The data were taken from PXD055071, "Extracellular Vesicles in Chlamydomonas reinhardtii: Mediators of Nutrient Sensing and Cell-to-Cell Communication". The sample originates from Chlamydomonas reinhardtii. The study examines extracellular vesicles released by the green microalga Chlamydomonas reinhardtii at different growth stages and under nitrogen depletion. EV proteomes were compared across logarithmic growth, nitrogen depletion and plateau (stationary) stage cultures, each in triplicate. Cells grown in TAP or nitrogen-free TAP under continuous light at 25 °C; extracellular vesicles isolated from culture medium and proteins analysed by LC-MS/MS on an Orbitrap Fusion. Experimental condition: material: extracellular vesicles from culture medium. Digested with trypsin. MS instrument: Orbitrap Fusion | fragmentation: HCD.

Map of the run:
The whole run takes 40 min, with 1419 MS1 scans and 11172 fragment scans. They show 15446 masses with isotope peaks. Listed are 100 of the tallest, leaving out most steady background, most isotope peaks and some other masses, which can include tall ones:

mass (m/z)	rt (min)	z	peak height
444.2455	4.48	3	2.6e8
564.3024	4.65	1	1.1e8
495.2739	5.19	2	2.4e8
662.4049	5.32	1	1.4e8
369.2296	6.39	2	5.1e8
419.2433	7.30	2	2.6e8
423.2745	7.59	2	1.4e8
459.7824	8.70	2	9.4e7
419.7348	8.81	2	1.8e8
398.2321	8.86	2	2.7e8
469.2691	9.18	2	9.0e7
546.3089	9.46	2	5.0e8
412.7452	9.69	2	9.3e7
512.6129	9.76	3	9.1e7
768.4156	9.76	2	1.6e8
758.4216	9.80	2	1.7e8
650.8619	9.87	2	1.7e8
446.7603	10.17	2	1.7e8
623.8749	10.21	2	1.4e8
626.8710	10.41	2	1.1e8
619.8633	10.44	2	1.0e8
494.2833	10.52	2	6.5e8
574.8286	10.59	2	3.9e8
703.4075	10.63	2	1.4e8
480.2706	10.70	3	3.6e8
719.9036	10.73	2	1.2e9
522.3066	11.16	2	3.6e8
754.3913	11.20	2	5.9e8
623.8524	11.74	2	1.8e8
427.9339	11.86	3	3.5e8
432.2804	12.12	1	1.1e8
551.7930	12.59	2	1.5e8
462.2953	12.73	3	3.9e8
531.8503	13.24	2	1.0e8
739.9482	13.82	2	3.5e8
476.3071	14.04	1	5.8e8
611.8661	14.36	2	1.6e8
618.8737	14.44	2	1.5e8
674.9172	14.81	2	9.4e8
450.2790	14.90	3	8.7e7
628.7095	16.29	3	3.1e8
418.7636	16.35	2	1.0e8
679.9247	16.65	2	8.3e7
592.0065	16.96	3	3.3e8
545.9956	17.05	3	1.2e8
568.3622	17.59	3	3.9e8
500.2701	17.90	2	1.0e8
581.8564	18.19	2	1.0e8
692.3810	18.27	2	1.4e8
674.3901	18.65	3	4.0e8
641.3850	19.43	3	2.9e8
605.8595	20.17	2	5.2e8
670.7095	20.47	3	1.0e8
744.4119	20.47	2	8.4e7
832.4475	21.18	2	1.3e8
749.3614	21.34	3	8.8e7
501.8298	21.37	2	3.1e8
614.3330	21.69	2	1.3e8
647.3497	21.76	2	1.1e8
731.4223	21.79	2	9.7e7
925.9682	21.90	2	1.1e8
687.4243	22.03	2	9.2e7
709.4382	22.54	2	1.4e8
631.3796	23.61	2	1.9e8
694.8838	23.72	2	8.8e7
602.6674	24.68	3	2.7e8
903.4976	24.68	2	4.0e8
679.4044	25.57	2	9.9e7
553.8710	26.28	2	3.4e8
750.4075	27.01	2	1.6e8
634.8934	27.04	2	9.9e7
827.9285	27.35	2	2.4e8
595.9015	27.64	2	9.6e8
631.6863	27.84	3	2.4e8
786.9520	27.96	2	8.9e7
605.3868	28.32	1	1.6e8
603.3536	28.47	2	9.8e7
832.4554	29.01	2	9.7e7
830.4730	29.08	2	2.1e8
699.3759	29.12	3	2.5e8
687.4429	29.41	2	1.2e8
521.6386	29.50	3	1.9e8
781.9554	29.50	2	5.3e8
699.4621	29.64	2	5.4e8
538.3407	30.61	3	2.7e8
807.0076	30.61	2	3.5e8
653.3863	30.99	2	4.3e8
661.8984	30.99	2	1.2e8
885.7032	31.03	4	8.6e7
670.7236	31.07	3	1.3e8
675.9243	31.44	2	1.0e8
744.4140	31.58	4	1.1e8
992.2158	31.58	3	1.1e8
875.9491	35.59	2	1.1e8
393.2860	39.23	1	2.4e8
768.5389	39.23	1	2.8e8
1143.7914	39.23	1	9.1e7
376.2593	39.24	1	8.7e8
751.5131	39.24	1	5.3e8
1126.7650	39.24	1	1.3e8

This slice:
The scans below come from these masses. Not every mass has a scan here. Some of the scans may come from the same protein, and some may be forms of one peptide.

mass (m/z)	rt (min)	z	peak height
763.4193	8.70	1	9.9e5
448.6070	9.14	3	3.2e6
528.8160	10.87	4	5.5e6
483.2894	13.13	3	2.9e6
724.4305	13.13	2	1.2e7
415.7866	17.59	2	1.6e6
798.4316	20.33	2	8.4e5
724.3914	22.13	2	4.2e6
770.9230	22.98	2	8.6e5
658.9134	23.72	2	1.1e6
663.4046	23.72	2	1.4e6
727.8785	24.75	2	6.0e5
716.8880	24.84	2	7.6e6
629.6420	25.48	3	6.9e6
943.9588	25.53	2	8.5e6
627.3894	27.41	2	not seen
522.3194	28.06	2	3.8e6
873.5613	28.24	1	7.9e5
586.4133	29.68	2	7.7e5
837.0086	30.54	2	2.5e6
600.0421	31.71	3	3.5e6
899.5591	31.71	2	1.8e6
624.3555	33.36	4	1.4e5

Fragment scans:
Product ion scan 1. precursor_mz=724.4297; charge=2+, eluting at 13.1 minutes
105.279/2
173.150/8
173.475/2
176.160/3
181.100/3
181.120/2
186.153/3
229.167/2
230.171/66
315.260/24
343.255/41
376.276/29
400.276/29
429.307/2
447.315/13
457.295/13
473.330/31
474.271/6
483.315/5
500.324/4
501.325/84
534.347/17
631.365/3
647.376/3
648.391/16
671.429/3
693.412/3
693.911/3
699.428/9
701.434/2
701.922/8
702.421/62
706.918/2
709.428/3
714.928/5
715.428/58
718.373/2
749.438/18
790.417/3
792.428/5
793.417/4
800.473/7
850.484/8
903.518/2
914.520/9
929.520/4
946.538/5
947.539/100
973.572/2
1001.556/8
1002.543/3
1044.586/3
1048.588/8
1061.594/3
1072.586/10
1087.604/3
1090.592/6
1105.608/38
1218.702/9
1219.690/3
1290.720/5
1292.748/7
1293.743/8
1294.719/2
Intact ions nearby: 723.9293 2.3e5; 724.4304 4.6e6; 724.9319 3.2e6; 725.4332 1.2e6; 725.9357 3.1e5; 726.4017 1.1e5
First choice: [TMT6plex]-LGTPTTNSAK[TMT6plex] (0.99)
Ions assigned: cleaved tag (230.171) | a1 (315.260) | b1 (343.255) | y1 (376.276) | b2 (400.276) | y2-H2O (429.307) | y2 (447.315) | a3 (473.330) | y7²⁺ (474.271) | b3-H2O (483.315) | b3 (501.325) | y3 (534.347) | y4-NH3 (631.365) | y4 (648.391) | a5 (671.429) | b5 (699.428) | p-H2O²⁺ (715.428) | y5 (749.438) | b6 (800.473) | y6 (850.484) | b7 (914.520) | y7-H2O (929.520) | y7 (947.539) | b8 (1001.556) | a9 (1044.586) | y8 (1048.588) | b9 (1072.586) | y9-H2O (1087.604) | y9 (1105.608)

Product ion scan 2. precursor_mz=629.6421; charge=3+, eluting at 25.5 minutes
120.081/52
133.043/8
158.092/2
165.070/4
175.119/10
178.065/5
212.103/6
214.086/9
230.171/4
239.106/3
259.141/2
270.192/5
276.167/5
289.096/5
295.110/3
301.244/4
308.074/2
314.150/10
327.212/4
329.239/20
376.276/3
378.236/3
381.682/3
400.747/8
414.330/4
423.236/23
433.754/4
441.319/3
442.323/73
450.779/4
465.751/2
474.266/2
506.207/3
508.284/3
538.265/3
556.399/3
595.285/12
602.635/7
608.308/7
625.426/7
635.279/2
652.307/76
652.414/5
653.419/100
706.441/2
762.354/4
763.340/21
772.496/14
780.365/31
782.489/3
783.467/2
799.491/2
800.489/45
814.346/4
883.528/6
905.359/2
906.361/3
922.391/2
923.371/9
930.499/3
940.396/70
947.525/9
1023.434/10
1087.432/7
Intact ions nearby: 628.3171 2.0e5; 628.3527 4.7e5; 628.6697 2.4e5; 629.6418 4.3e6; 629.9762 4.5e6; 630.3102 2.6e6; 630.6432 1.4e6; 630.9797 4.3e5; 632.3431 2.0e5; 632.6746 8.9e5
First choice: [TMT6plex]-VIPNFM[Oxidation]C[Carbamidomethyl]QGGDFTR (0.99)
Ions assigned: Imm-F (120.081) | Imm-C(cam) (133.043) | y1-NH3 (158.092) | y1 (175.119) | PN internal (212.103) | cleaved tag (230.171) | y2-NH3 (259.141) | y2 (276.167) | C[Carbamidomethyl]Q internal (289.096) | FM[Oxidation] internal (295.110) | a1 (301.244) | M[Oxidation]C[Carbamidomethyl] internal (308.074) | b1 (329.239) | y7-H2O²⁺ (381.682) | a2 (414.330) | y3 (423.236) | b2 (442.323) | PNFM[Oxidation] internal (506.207) | y4 (538.265) | y5 (595.285) | p-CH4SO³⁺ (608.308) | a4 (625.426) | y6-NH3 (635.279) | y6 (652.307) | b4 (653.419) | y7-H2O (762.354) | y7-NH3 (763.340) | a5 (772.496) | y7 (780.365) | b5-NH3 (783.467) | b5 (800.489) | b6-CH4SO (883.528) | y8-H2O (922.391) | y8-NH3 (923.371) | b6-NH3 (930.499) | y8 (940.396) | b6 (947.525) | y9-CH4SO (1023.434) | y9 (1087.432)

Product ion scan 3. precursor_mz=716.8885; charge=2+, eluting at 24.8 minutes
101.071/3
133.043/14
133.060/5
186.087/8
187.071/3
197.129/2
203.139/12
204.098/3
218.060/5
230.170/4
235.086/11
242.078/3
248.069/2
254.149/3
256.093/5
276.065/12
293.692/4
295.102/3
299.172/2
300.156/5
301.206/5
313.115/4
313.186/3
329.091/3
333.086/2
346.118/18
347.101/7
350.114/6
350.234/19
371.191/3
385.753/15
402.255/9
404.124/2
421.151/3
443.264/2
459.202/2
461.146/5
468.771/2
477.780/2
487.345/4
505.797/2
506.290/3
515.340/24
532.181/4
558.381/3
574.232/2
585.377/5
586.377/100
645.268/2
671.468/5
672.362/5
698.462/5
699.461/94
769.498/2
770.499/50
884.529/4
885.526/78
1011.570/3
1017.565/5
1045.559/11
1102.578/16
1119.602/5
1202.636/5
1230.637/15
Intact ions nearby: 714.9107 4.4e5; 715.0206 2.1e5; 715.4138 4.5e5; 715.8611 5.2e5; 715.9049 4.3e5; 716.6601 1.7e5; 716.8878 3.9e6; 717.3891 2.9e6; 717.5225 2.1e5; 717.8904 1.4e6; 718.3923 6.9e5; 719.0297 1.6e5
First choice: [TMT6plex]-ATIAIADC[Carbamidomethyl]GQLA (0.99)
Ions assigned: Imm-Q (101.071) | Imm-C(cam) (133.043) | GQ internal (186.087) | AD internal (187.071) | y2 (203.139) | C[Carbamidomethyl]G internal (218.060) | cleaved tag (230.170) | DC[Carbamidomethyl]-CO internal (248.069) | DC[Carbamidomethyl] internal (276.065) | GQL internal (299.172) | IAD internal (300.156) | b1 (301.206) | y3-H2O (313.186) | DC[Carbamidomethyl]G internal (333.086) | C[Carbamidomethyl]GQ internal (346.118) | ADC[Carbamidomethyl] internal (347.101) | y4-NH3 (371.191) | b2 (402.255) | ADC[Carbamidomethyl]G internal (404.124) | C[Carbamidomethyl]GQL internal (459.202) | DC[Carbamidomethyl]GQ internal (461.146) | a3 (487.345) | b3 (515.340) | a4 (558.381) | b4 (586.377) | y6-H2O (645.268) | a5 (671.468) | b5 (699.461) | b6 (770.499) | b7 (885.526) | a8 (1017.565) | b8 (1045.559) | b9 (1102.578) | a10 (1202.636) | b10 (1230.637)

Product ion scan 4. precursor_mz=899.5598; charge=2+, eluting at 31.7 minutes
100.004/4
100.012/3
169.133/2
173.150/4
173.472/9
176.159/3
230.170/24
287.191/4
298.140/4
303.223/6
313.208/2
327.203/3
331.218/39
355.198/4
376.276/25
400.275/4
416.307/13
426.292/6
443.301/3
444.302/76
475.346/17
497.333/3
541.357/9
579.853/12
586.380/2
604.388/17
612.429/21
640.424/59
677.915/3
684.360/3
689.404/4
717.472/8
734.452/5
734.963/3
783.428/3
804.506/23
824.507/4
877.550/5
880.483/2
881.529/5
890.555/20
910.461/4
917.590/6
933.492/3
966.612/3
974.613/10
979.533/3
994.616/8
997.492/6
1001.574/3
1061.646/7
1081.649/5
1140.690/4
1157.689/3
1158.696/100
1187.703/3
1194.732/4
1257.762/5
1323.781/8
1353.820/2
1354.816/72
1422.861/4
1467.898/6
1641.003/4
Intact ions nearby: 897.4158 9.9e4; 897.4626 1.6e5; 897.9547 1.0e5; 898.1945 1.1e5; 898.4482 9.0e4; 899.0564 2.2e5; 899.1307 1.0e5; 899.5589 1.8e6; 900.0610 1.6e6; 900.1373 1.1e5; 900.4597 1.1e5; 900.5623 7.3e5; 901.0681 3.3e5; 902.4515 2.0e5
First choice: [TMT6plex]-TLPVPSGISIEVK[TMT6plex] (0.99)
Ions assigned: cleaved tag (230.170) | a1 (303.223) | b1 (331.218) | PSGI internal (355.198) | y1 (376.276) | a2 (416.307) | b2-H2O (426.292) | b2 (444.302) | y2 (475.346) | b3 (541.357) | y9²⁺ (579.853) | y3-H2O (586.380) | y3 (604.388) | a4 (612.429) | b4 (640.424) | y11²⁺ (677.915) | y4 (717.472) | y12²⁺ (734.452) | y5 (804.506) | b6 (824.507) | b7 (881.529) | p-H2O²⁺ (890.555) | y6 (917.590) | y7 (974.613) | b8 (994.616) | y8 (1061.646) | b9 (1081.649) | y9-H2O (1140.690) | y9 (1158.696) | b10 (1194.732) | y10 (1257.762) | b11 (1323.781) | y11 (1354.816) | b12 (1422.861) | y12 (1467.898)

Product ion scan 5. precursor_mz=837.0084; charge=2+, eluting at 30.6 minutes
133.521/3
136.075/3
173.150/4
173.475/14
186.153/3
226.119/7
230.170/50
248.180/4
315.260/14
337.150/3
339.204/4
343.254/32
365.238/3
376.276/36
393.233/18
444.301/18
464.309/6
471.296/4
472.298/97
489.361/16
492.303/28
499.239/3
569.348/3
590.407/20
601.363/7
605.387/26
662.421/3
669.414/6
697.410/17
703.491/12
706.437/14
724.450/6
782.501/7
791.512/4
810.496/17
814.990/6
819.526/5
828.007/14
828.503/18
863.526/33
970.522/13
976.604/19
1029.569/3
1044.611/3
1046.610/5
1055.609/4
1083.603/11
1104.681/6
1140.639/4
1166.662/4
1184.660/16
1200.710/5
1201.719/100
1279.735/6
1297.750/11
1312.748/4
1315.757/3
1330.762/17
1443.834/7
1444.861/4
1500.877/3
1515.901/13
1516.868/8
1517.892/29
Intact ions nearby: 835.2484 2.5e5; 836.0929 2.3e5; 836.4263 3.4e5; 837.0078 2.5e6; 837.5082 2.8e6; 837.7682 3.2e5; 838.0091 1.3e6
First choice: [TMT6plex]-LEPQIC[Carbamidomethyl]LTIK[TMT6plex] (0.99)
Ions assigned: PQ internal (226.119) | cleaved tag (230.170) | a1 (315.260) | PQI internal (339.204) | b1 (343.254) | y1 (376.276) | a2 (444.301) | b2 (472.298) | y2 (489.361) | b3 (569.348) | y3 (590.407) | y8²⁺ (601.363) | a4 (669.414) | b4 (697.410) | y4 (703.491) | a5 (782.501) | b5 (810.496) | p-H2O²⁺ (828.007) | p-NH3²⁺ (828.503) | y5 (863.526) | b6 (970.522) | y6 (976.604) | a7 (1055.609) | b7 (1083.603) | y7 (1104.681) | b8-H2O (1166.662) | b8 (1184.660) | y8 (1201.719) | b9-H2O (1279.735) | b9 (1297.750) | y9-H2O (1312.748) | y9 (1330.762)

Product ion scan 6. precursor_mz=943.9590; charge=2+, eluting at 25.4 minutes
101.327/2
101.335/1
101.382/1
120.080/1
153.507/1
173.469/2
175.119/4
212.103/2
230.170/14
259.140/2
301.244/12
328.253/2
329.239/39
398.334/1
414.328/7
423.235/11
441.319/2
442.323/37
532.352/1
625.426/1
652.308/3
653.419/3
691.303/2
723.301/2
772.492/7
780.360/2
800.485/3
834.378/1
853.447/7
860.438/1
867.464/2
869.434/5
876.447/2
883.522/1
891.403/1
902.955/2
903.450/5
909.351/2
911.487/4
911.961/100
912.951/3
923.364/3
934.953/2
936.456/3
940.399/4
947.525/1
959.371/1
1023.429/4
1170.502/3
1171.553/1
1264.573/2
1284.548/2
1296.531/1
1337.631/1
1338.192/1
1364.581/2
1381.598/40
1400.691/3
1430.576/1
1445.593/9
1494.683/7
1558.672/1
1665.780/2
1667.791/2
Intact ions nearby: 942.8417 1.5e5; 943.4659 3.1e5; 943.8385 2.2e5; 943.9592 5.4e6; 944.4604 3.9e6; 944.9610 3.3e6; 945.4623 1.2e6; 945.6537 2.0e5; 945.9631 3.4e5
Same neutral mass as scan 2, at another charge and at about the same time. Recurring here: that scan's b4, b5, b6, y1, y3, y6, y7 and y8.
First choice: [TMT6plex]-VIPNFM[Oxidation]C[Carbamidomethyl]QGGDFTR (0.99)
Ions assigned: Imm-F (120.080) | y1 (175.119) | cleaved tag (230.170) | y2-NH3 (259.140) | a1 (301.244) | b1 (329.239) | a2 (414.328) | y3 (423.235) | b2 (442.323) | a4 (625.426) | y6 (652.308) | b4 (653.419) | y12-CH4SO²⁺ (691.303) | y12²⁺ (723.301) | a5 (772.492) | y7 (780.360) | b5 (800.485) | b6-CH4SO (883.522) | p-CH4SO²⁺ (911.961) | y8-NH3 (923.364) | p-H2O²⁺ (934.953) | y8 (940.399) | b6 (947.525) | y9-CH4SO (1023.429) | y10-CH4SO (1170.502) | y11-CH4SO (1284.548) | y12-CH4SO (1381.598) | b11-CH4SO (1400.691) | y12 (1445.593) | y13-CH4SO (1494.683) | y13 (1558.672)

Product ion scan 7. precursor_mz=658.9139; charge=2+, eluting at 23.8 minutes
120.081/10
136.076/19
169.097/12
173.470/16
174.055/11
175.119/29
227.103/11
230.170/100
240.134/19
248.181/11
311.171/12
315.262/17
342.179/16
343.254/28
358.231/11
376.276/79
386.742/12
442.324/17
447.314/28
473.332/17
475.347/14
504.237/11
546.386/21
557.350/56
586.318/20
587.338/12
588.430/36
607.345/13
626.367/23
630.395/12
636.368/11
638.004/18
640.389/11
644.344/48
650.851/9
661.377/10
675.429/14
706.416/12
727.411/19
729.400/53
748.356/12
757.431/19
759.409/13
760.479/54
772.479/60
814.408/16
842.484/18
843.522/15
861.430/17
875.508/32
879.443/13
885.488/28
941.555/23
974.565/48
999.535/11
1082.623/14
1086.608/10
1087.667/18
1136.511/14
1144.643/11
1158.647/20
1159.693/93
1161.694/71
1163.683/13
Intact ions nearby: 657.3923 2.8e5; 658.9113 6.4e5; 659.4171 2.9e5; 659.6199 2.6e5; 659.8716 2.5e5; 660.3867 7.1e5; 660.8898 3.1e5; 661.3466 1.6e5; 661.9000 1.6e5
First choice: [TMT6plex]-LVDGDLVK[TMT6plex] (0.99)
Ions assigned: cleaved tag (230.170) | a1 (315.262) | b1 (343.254) | y1 (376.276) | b2 (442.324) | y2 (475.347) | b3 (557.350) | y3 (588.430) | b5 (729.400) | y5 (760.479) | b6 (842.484) | y6 (875.508) | b7 (941.555) | y7 (974.565)

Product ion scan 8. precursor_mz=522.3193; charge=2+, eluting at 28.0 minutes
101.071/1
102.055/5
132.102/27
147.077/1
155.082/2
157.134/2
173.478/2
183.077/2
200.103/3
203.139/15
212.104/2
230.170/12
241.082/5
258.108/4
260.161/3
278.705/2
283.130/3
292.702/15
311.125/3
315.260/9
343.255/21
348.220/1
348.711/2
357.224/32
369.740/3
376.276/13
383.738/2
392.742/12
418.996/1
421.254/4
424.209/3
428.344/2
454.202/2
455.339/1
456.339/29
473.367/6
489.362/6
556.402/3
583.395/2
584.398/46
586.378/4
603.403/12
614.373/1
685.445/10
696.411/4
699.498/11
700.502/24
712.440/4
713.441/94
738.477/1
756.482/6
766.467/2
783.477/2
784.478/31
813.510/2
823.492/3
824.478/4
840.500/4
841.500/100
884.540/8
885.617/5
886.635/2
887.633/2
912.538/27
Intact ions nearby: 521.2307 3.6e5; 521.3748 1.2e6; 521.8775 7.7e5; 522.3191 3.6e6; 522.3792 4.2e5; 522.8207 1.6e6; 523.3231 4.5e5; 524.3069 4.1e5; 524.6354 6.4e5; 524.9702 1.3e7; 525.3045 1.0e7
First choice: [TMT6plex]-LLQEAGAL (0.99)
Ions assigned: Imm-Q (101.071) | Imm-E (102.055) | y1 (132.102) | AGA internal (200.103) | y2 (203.139) | cleaved tag (230.170) | QE internal (258.108) | y3 (260.161) | a1 (315.260) | b1 (343.255) | a2 (428.344) | b2 (456.339) | a3 (556.402) | b3 (584.398) | a4 (685.445) | b4-NH3 (696.411) | b4 (713.441) | a5 (756.482) | b5-H2O (766.467) | b5 (784.478) | a6 (813.510) | b6-H2O (823.492) | b6-NH3 (824.478) | b6 (841.500) | a7 (884.540) | b7 (912.538)

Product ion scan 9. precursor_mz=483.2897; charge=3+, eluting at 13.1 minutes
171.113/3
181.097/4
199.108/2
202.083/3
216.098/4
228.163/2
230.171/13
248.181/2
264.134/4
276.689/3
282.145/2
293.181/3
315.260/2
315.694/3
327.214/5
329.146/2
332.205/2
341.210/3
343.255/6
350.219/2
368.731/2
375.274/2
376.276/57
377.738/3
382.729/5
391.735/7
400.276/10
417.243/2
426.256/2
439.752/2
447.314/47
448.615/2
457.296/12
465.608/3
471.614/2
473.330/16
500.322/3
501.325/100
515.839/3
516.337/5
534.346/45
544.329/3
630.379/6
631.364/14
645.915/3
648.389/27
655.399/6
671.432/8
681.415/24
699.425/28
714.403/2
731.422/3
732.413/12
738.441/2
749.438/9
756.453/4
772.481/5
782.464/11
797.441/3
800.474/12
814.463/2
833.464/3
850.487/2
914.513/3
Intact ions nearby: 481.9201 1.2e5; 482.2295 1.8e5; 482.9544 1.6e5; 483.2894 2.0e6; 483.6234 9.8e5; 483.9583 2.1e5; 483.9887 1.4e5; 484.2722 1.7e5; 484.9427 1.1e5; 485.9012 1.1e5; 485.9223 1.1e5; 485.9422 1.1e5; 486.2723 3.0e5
Same neutral mass as scan 1, at another charge and at about the same time. Recurring here: that scan's b6, b7, y1, y2, y3, y4, y5 and y6.
First choice: [TMT6plex]-LGTPTTNSAK[TMT6plex] (0.99)
Ions assigned: TP-CO internal (171.113) | TP-H2O internal (181.097) | TP internal (199.108) | NS internal (202.083) | TN internal (216.098) | cleaved tag (230.171) | a1 (315.260) | y4-H2O²⁺ (315.694) | b1 (343.255) | y1 (376.276) | b2 (400.276) | y2 (447.314) | a3 (473.330) | b3 (501.325) | y3-H2O (516.337) | y3 (534.346) | y4-H2O (630.379) | y4-NH3 (631.364) | y4 (648.389) | a5 (671.432) | b5-H2O (681.415) | b5 (699.425) | y5-H2O (731.422) | y5-NH3 (732.413) | y5 (749.438) | a6 (772.481) | b6-H2O (782.464) | b6 (800.474) | y6-NH3 (833.464) | y6 (850.487) | b7 (914.513)

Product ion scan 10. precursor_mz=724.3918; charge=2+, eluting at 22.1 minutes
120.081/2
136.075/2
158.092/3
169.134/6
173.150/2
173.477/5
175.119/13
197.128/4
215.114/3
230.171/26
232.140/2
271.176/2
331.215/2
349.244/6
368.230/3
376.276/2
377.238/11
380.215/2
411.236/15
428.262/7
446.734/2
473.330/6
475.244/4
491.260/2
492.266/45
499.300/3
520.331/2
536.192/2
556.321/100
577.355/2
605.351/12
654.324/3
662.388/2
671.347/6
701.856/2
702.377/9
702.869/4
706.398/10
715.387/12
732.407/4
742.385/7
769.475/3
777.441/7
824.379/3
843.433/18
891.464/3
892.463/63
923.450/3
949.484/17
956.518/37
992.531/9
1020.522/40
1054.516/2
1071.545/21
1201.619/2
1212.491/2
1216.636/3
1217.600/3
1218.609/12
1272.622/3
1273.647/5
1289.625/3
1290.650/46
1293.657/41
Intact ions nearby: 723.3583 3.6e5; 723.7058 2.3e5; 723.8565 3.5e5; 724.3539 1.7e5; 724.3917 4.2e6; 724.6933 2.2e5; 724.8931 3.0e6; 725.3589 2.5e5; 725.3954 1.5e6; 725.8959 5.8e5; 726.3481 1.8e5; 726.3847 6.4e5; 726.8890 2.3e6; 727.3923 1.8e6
First choice: [TMT6plex]-FDITADGAPVGR (0.99)
Ions assigned: Imm-F (120.081) | y1-NH3 (158.092) | PV-CO internal (169.134) | y1 (175.119) | PV internal (197.128) | y2-NH3 (215.114) | cleaved tag (230.171) | y2 (232.140) | a1 (349.244) | b1 (377.238) | y4-NH3 (411.236) | y4 (428.262) | b2 (492.266) | y5 (499.300) | y6 (556.321) | a3 (577.355) | b3 (605.351) | y7-NH3 (654.324) | y7 (671.347) | b4 (706.398) | p-H2O²⁺ (715.387) | y8 (742.385) | b5 (777.441) | y9 (843.433) | b6 (892.463) | b7 (949.484) | y10 (956.518) | a8 (992.531) | b8 (1020.522) | y11-NH3 (1054.516) | y11 (1071.545) | b10 (1216.636)

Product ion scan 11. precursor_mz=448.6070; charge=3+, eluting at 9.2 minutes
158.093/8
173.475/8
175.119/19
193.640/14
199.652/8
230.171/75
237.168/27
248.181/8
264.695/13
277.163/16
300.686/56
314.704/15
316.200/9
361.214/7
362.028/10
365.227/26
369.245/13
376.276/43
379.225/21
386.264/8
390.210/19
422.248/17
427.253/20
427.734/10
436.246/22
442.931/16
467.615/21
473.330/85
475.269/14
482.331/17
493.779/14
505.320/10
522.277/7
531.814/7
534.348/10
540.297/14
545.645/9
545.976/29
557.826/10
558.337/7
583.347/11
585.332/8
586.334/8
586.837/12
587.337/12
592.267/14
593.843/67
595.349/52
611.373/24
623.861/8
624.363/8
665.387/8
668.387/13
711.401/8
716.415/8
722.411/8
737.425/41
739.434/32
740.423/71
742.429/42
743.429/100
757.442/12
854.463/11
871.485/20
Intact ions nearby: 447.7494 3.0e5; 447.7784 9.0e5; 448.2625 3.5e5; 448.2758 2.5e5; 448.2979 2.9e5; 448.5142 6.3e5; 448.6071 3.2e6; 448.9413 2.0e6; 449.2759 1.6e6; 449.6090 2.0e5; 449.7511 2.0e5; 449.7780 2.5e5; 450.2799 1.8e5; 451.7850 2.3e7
First choice: [TMT6plex]-RLEENPK[TMT6plex] (0.95)
Ions assigned: b1²⁺ (193.640) | cleaved tag (230.171) | y2²⁺ (237.168) | b3²⁺ (314.704) | y1 (376.276) | b4²⁺ (379.225) | b5-NH3²⁺ (427.734) | b5²⁺ (436.246) | p-NH3³⁺ (442.931) | y2 (473.330) | b2-NH3 (482.331) | b3-NH3 (611.373) | y4 (716.415) | b4-H2O (739.434) | b4 (757.442) | b5-NH3 (854.463) | b5 (871.485)

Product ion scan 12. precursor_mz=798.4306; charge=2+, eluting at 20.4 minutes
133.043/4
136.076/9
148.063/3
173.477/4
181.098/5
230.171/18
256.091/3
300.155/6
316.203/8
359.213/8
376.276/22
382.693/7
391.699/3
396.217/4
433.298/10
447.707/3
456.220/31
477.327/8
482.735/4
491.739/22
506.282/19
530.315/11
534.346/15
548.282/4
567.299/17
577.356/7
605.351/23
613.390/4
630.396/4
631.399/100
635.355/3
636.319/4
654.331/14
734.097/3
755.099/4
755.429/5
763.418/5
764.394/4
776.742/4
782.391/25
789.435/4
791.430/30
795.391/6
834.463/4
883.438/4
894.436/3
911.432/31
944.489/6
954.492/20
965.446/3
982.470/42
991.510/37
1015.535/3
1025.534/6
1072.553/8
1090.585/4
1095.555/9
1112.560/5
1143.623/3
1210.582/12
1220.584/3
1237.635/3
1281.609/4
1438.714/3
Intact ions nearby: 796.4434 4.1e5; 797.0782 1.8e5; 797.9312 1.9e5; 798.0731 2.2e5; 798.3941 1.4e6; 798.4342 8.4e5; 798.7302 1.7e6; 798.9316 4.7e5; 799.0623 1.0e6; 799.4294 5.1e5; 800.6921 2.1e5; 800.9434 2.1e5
First choice: [TMT6plex]-EFVPVC[Carbamidomethyl]GSDK[TMT6plex] (0.99)
Ions assigned: Imm-C(cam) (133.043) | cleaved tag (230.171) | b1 (359.213) | y1 (376.276) | b2 (506.282) | a3 (577.356) | b3 (605.351) | y4 (635.355) | y5 (795.391) | y7 (991.510) | y8 (1090.585) | b9 (1220.584)
Likely co-fragmented peptide: [TMT6plex]-SSYSQEALDASAYC[Carbamidomethyl]PGTK[TMT6plex] (3+, m/z 798.40): y2 (477.327) | y3 (534.346) | b3 (567.299) | y4 (631.399) | b4 (654.331) | b5 (782.391) | y5 (791.430) | b6 (911.432) | y6 (954.492) | b7 (982.470) | y7 (1025.534) | b8 (1095.555) | y8 (1112.560) | b9 (1210.582)

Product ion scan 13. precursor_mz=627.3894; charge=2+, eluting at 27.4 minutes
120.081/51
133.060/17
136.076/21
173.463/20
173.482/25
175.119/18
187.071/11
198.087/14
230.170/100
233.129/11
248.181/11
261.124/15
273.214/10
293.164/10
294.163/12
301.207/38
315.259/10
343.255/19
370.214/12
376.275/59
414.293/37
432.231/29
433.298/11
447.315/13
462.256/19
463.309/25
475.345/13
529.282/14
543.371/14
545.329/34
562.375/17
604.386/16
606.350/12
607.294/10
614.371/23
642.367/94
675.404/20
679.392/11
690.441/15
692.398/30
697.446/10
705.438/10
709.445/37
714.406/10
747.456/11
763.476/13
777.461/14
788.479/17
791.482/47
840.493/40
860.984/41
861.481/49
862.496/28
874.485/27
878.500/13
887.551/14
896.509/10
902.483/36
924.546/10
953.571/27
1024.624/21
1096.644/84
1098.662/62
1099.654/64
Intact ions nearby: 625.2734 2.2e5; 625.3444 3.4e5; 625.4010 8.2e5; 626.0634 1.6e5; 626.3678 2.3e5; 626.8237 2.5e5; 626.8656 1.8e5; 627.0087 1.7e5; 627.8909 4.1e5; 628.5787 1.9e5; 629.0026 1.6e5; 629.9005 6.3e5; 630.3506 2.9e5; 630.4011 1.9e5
First choice: [TMT6plex]-ALMFVSK[TMT6plex] (0.99)
Ions assigned: Imm-F (120.081) | cleaved tag (230.170) | a1 (273.214) | b1 (301.207) | y1 (376.275) | b2 (414.293) | y2 (463.309) | b3 (545.329) | y3 (562.375) | b4 (692.398) | y4 (709.445) | a5 (763.476) | b5 (791.482) | y5 (840.493) | b6 (878.500) | y6 (953.571)

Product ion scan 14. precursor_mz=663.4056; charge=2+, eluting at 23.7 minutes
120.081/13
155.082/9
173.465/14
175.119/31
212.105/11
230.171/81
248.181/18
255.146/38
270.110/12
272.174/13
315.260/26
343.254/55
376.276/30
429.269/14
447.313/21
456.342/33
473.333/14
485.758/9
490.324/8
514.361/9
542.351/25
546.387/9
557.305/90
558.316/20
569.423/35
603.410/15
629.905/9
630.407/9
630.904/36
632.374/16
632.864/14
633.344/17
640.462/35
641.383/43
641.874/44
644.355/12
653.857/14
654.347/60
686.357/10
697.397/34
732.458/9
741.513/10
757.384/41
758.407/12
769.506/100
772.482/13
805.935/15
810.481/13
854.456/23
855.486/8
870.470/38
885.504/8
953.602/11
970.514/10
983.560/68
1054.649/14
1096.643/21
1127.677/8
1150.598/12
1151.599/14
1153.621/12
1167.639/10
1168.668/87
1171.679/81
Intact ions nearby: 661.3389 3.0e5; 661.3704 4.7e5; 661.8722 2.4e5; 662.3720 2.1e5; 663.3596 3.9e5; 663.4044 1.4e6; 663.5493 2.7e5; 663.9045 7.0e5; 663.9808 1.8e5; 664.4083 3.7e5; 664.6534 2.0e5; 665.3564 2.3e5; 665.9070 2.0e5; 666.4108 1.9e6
First choice: [TMT6plex]-LLLAEPSTPR (0.99)
Ions assigned: y1 (175.119) | cleaved tag (230.171) | y2-NH3 (255.146) | y2 (272.174) | a1 (315.260) | b1 (343.254) | b2 (456.342) | y5 (557.305) | b3 (569.423) | b4 (640.462) | y6 (686.357) | a5 (741.513) | y7 (757.384) | b5 (769.506) | y8 (870.470) | b7 (953.602) | y9 (983.560) | b8 (1054.649)

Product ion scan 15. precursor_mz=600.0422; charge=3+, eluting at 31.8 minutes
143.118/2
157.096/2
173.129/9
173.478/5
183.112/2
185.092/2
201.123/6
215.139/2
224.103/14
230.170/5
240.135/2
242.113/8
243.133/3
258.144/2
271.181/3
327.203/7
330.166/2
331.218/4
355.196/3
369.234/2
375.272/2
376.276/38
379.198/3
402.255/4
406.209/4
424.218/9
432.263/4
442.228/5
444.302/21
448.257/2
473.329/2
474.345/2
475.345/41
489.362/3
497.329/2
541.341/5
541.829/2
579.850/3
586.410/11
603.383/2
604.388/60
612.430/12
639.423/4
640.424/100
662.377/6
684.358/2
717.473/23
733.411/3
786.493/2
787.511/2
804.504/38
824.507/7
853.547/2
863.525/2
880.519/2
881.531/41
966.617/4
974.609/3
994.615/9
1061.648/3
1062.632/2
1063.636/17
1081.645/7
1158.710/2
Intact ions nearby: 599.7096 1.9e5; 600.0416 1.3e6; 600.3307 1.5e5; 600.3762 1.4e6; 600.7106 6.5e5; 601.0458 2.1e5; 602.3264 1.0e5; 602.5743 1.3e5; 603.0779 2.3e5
The same neutral mass as scan 4, at another charge and at about the same time. Shared peaks include scan 4's y1, y2, y3, y4, y5, y7, y8 and y9²⁺.
First choice: [TMT6plex]-TLPVPSGISIEVK[TMT6plex] (0.99)
Ions assigned: PS-CO internal (157.096) | IS-CO internal (173.129) | IS-H2O internal (183.112) | PS internal (185.092) | IS internal (201.123) | IE-CO internal (215.139) | PSG-H2O internal (224.103) | cleaved tag (230.170) | SGI-H2O internal (240.135) | PSG internal (242.113) | IE internal (243.133) | SGI internal (258.144) | SIE internal (330.166) | b1 (331.218) | PSGI internal (355.196) | y1 (376.276) | PSGIS internal (442.228) | b2 (444.302) | y2 (475.345) | y9²⁺ (579.850) | y3 (604.388) | a4 (612.430) | b4 (640.424) | y4 (717.473) | y5-H2O (786.493) | y5 (804.504) | b6 (824.507) | b7-H2O (863.525) | b7 (881.531) | a8 (966.617) | y7 (974.609) | b8 (994.615) | y8 (1061.648) | b9-H2O (1063.636) | b9 (1081.645)

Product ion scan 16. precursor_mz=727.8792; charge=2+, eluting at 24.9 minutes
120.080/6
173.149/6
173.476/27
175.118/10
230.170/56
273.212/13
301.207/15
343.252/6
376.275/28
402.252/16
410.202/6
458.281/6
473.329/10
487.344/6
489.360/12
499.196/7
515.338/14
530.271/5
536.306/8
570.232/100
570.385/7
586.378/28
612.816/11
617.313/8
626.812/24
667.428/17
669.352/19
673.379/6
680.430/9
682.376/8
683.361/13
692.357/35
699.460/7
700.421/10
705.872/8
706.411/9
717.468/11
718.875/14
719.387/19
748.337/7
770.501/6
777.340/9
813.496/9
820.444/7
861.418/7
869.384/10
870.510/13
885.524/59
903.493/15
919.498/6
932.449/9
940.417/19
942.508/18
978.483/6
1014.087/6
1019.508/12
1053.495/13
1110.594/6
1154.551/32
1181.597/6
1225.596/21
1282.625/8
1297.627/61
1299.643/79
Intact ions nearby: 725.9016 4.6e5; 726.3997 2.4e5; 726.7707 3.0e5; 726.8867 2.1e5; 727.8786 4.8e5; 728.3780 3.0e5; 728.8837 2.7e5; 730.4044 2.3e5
First choice: unknown

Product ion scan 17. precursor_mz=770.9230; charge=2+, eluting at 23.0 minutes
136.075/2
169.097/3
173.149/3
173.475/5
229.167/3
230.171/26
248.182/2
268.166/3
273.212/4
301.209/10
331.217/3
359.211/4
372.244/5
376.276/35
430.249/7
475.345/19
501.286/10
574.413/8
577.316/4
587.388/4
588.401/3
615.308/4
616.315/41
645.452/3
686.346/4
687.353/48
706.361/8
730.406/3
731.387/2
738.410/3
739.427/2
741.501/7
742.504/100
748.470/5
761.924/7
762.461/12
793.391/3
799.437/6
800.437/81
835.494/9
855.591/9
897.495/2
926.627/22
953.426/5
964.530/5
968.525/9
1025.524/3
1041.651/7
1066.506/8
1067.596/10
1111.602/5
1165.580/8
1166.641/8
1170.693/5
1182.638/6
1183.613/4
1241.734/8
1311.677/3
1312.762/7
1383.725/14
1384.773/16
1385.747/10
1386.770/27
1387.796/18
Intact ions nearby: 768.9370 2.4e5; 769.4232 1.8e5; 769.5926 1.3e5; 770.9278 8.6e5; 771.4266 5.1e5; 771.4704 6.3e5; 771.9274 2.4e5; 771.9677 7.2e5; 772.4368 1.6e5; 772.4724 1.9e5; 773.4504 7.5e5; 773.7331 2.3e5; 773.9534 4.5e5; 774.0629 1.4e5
First choice: [TMT6plex]-EAFESC[Carbamidomethyl]LVK[TMT6plex] (0.90)
Ions assigned: cleaved tag (230.171) | a1 (331.217) | b1 (359.211) | y1 (376.276) | b2 (430.249) | y2 (475.345) | b3 (577.316) | b4 (706.361) | y4 (748.470) | p-H2O²⁺ (761.924) | b5 (793.391) | y5 (835.494) | b6 (953.426) | y6 (964.530) | b7 (1066.506) | y7 (1111.602) | b8 (1165.580) | y8 (1182.638)

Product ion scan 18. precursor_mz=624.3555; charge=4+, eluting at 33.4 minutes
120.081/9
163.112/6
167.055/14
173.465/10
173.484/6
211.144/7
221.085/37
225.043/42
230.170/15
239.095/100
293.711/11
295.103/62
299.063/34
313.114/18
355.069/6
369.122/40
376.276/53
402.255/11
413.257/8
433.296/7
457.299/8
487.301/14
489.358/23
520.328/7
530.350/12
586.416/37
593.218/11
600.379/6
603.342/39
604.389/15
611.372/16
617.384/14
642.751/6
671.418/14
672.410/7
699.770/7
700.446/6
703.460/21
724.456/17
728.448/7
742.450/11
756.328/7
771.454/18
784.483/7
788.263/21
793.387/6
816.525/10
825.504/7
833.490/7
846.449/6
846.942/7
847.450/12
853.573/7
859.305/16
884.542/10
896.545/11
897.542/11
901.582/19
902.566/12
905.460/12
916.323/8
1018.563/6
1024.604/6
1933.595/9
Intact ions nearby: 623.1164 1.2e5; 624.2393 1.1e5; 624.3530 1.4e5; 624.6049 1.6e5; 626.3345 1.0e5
First choice: [TMT6plex]-LNPGLTAQQQSAAAATAALVAAAR (0.90)
Ions assigned: cleaved tag (230.170) | y9-H2O²⁺ (413.257) | b2 (457.299) | y5 (487.301) | y6 (600.379) | b4 (611.372) | y7 (671.418) | b5 (724.456) | y8 (742.450) | b6 (825.504) | b7 (896.545) | b7 M+1 (897.542) | b8 (1024.604)

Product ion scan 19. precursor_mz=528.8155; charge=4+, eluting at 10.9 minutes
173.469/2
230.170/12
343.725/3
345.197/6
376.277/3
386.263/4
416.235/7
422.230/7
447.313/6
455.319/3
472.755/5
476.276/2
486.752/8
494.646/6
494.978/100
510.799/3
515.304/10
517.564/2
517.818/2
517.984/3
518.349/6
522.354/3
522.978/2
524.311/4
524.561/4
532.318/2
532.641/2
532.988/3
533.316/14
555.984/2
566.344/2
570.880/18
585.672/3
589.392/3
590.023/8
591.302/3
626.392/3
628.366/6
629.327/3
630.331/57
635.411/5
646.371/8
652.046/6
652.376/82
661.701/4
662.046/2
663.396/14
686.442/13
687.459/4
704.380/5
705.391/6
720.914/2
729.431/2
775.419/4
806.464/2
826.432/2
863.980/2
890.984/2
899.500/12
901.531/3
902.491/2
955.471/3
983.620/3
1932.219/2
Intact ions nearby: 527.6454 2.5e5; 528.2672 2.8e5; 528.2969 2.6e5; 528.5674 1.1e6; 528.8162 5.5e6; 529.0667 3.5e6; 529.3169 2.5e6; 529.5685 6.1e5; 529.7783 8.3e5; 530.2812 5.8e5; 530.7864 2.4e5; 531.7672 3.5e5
First choice: [TMT6plex]-DAVN[Deamidated]GREPK[TMT6plex]PAAAK[TMT6plex] (0.99)
Ions assigned: cleaved tag (230.170) | y5²⁺ (343.725) | b1 (345.197) | y1 (376.277) | b2 (416.235) | b6²⁺ (422.230) | y2 (447.313) | PK[TMT6plex] internal (455.319) | b9³⁺ (476.276) | b7²⁺ (486.752) | y10³⁺ (494.978) | b3 (515.304) | y3 (518.349) | y6²⁺ (522.354) | p-H2O⁴⁺ (524.311) | p-NH3⁴⁺ (524.561) | y11³⁺ (533.316) | b12³⁺ (555.984) | y12³⁺ (566.344) | y7²⁺ (570.880) | y4 (589.392) | y13³⁺ (590.023) | y8-H2O²⁺ (626.392) | b4 (630.331) | y5 (686.442) | b9-NH3²⁺ (705.391) | b6-NH3 (826.432) | b7-NH3 (955.471)

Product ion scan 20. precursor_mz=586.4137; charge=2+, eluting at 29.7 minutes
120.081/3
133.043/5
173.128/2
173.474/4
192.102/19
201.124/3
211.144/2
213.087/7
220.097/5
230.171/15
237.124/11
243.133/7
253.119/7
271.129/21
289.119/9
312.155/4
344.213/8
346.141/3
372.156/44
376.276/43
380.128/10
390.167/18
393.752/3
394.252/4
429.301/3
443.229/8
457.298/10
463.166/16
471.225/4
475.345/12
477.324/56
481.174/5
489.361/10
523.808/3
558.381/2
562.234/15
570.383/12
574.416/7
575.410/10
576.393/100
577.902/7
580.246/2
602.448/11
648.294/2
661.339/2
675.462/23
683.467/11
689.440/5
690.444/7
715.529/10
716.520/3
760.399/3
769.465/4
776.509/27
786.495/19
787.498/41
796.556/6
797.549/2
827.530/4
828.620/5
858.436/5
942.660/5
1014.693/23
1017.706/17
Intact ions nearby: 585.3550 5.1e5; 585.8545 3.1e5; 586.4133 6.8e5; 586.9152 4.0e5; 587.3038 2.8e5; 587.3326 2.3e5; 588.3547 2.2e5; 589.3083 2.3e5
First choice: [TMT6plex]-LGAVLLK[TMT6plex] (0.40); [TMT6plex]-VALGILK[TMT6plex] (0.20); [TMT6plex]-GLVALIK[TMT6plex] (0.20)
Ions assigned, taking the likeliest candidate: cleaved tag (230.171) | y1 (376.276) | y2 (489.361) | b4 (570.383) | p-NH3²⁺ (577.902) | y3 (602.448) | b5 (683.467) | b6 (796.556)

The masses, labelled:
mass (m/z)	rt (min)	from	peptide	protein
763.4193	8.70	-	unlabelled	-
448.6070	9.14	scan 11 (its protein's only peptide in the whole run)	[TMT6plex]-RLEENPK[TMT6plex]	ENTH domain-containing protein (A0A2K3DEC1) (rests on one peptide)
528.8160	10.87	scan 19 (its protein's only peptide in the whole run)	[TMT6plex]-DAVN[Deamidated]GREPK[TMT6plex]PAAAK[TMT6plex]	Uncharacterized protein (A0A2K3DPX1) (rests on one peptide)
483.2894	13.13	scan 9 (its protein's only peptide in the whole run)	[TMT6plex]-LGTPTTNSAK[TMT6plex]	Uncharacterized protein (A8JEF5) (rests on one peptide)
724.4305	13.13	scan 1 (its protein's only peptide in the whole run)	[TMT6plex]-LGTPTTNSAK[TMT6plex]	Uncharacterized protein (A8JEF5) (rests on one peptide)
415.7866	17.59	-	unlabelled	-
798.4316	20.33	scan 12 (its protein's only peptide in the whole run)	[TMT6plex]-EFVPVC[Carbamidomethyl]GSDK[TMT6plex]	Kazal-like domain-containing protein (A0A2K3CYT3) (rests on one peptide)
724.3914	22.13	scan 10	[TMT6plex]-FDITADGAPVGR	Peptidyl-prolyl cis-trans isomerase (A8JD64)
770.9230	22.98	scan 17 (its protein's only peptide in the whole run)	[TMT6plex]-EAFESC[Carbamidomethyl]LVK[TMT6plex]	CobW C-terminal domain-containing protein (A0A2K3CSE2) (rests on one peptide)
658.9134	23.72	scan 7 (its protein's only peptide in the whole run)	[TMT6plex]-LVDGDLVK[TMT6plex]	DNA-directed RNA polymerase subunit (A0A2K3D4R2) (rests on one peptide)
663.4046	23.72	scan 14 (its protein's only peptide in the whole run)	[TMT6plex]-LLLAEPSTPR	Uncharacterized protein (A0A2K3DPU1) (rests on one peptide)
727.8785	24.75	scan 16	unlabelled	-
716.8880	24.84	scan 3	[TMT6plex]-ATIAIADC[Carbamidomethyl]GQLA	Peptidyl-prolyl cis-trans isomerase (A8JD64)
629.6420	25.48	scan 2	[TMT6plex]-VIPNFM[Oxidation]C[Carbamidomethyl]QGGDFTR	Peptidyl-prolyl cis-trans isomerase (A8JD64)
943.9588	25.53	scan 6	[TMT6plex]-VIPNFM[Oxidation]C[Carbamidomethyl]QGGDFTR	Peptidyl-prolyl cis-trans isomerase (A8JD64)
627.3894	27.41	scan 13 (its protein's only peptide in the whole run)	[TMT6plex]-ALMFVSK[TMT6plex]	methionine--tRNA ligase (A0A2K3E124) (rests on one peptide)
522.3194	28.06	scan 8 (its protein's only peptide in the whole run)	[TMT6plex]-LLQEAGAL	Uncharacterized protein (A8IYH1) (rests on one peptide)
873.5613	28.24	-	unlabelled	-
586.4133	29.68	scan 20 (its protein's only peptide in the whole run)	[TMT6plex]-LGAVLLK[TMT6plex] (only a guess)	CUE domain-containing protein (A0A2K3CZH4), if the peptide is right (rests on one peptide)
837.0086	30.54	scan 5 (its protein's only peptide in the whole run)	[TMT6plex]-LEPQIC[Carbamidomethyl]LTIK[TMT6plex]	Pherophorin domain-containing protein (A0A2K3CN56) (rests on one peptide)
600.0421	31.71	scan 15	[TMT6plex]-TLPVPSGISIEVK[TMT6plex]	Large ribosomal subunit protein uL6 alpha-beta domain-containing protein (A8JDP4)
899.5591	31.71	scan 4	[TMT6plex]-TLPVPSGISIEVK[TMT6plex]	Large ribosomal subunit protein uL6 alpha-beta domain-containing protein (A8JDP4)
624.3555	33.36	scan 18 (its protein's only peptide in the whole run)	[TMT6plex]-LNPGLTAQQQSAAAATAALVAAAR	Uncharacterized protein (A8J135) (rests on one peptide)

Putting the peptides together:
- Scans 2, 3, 6 and 10: 3 peptides of Peptidyl-prolyl cis-trans isomerase (CHLRE_01g002300v5, A8JD64). These scans cover residues 8-19, 63-76 and 161-172 of its 172 residues.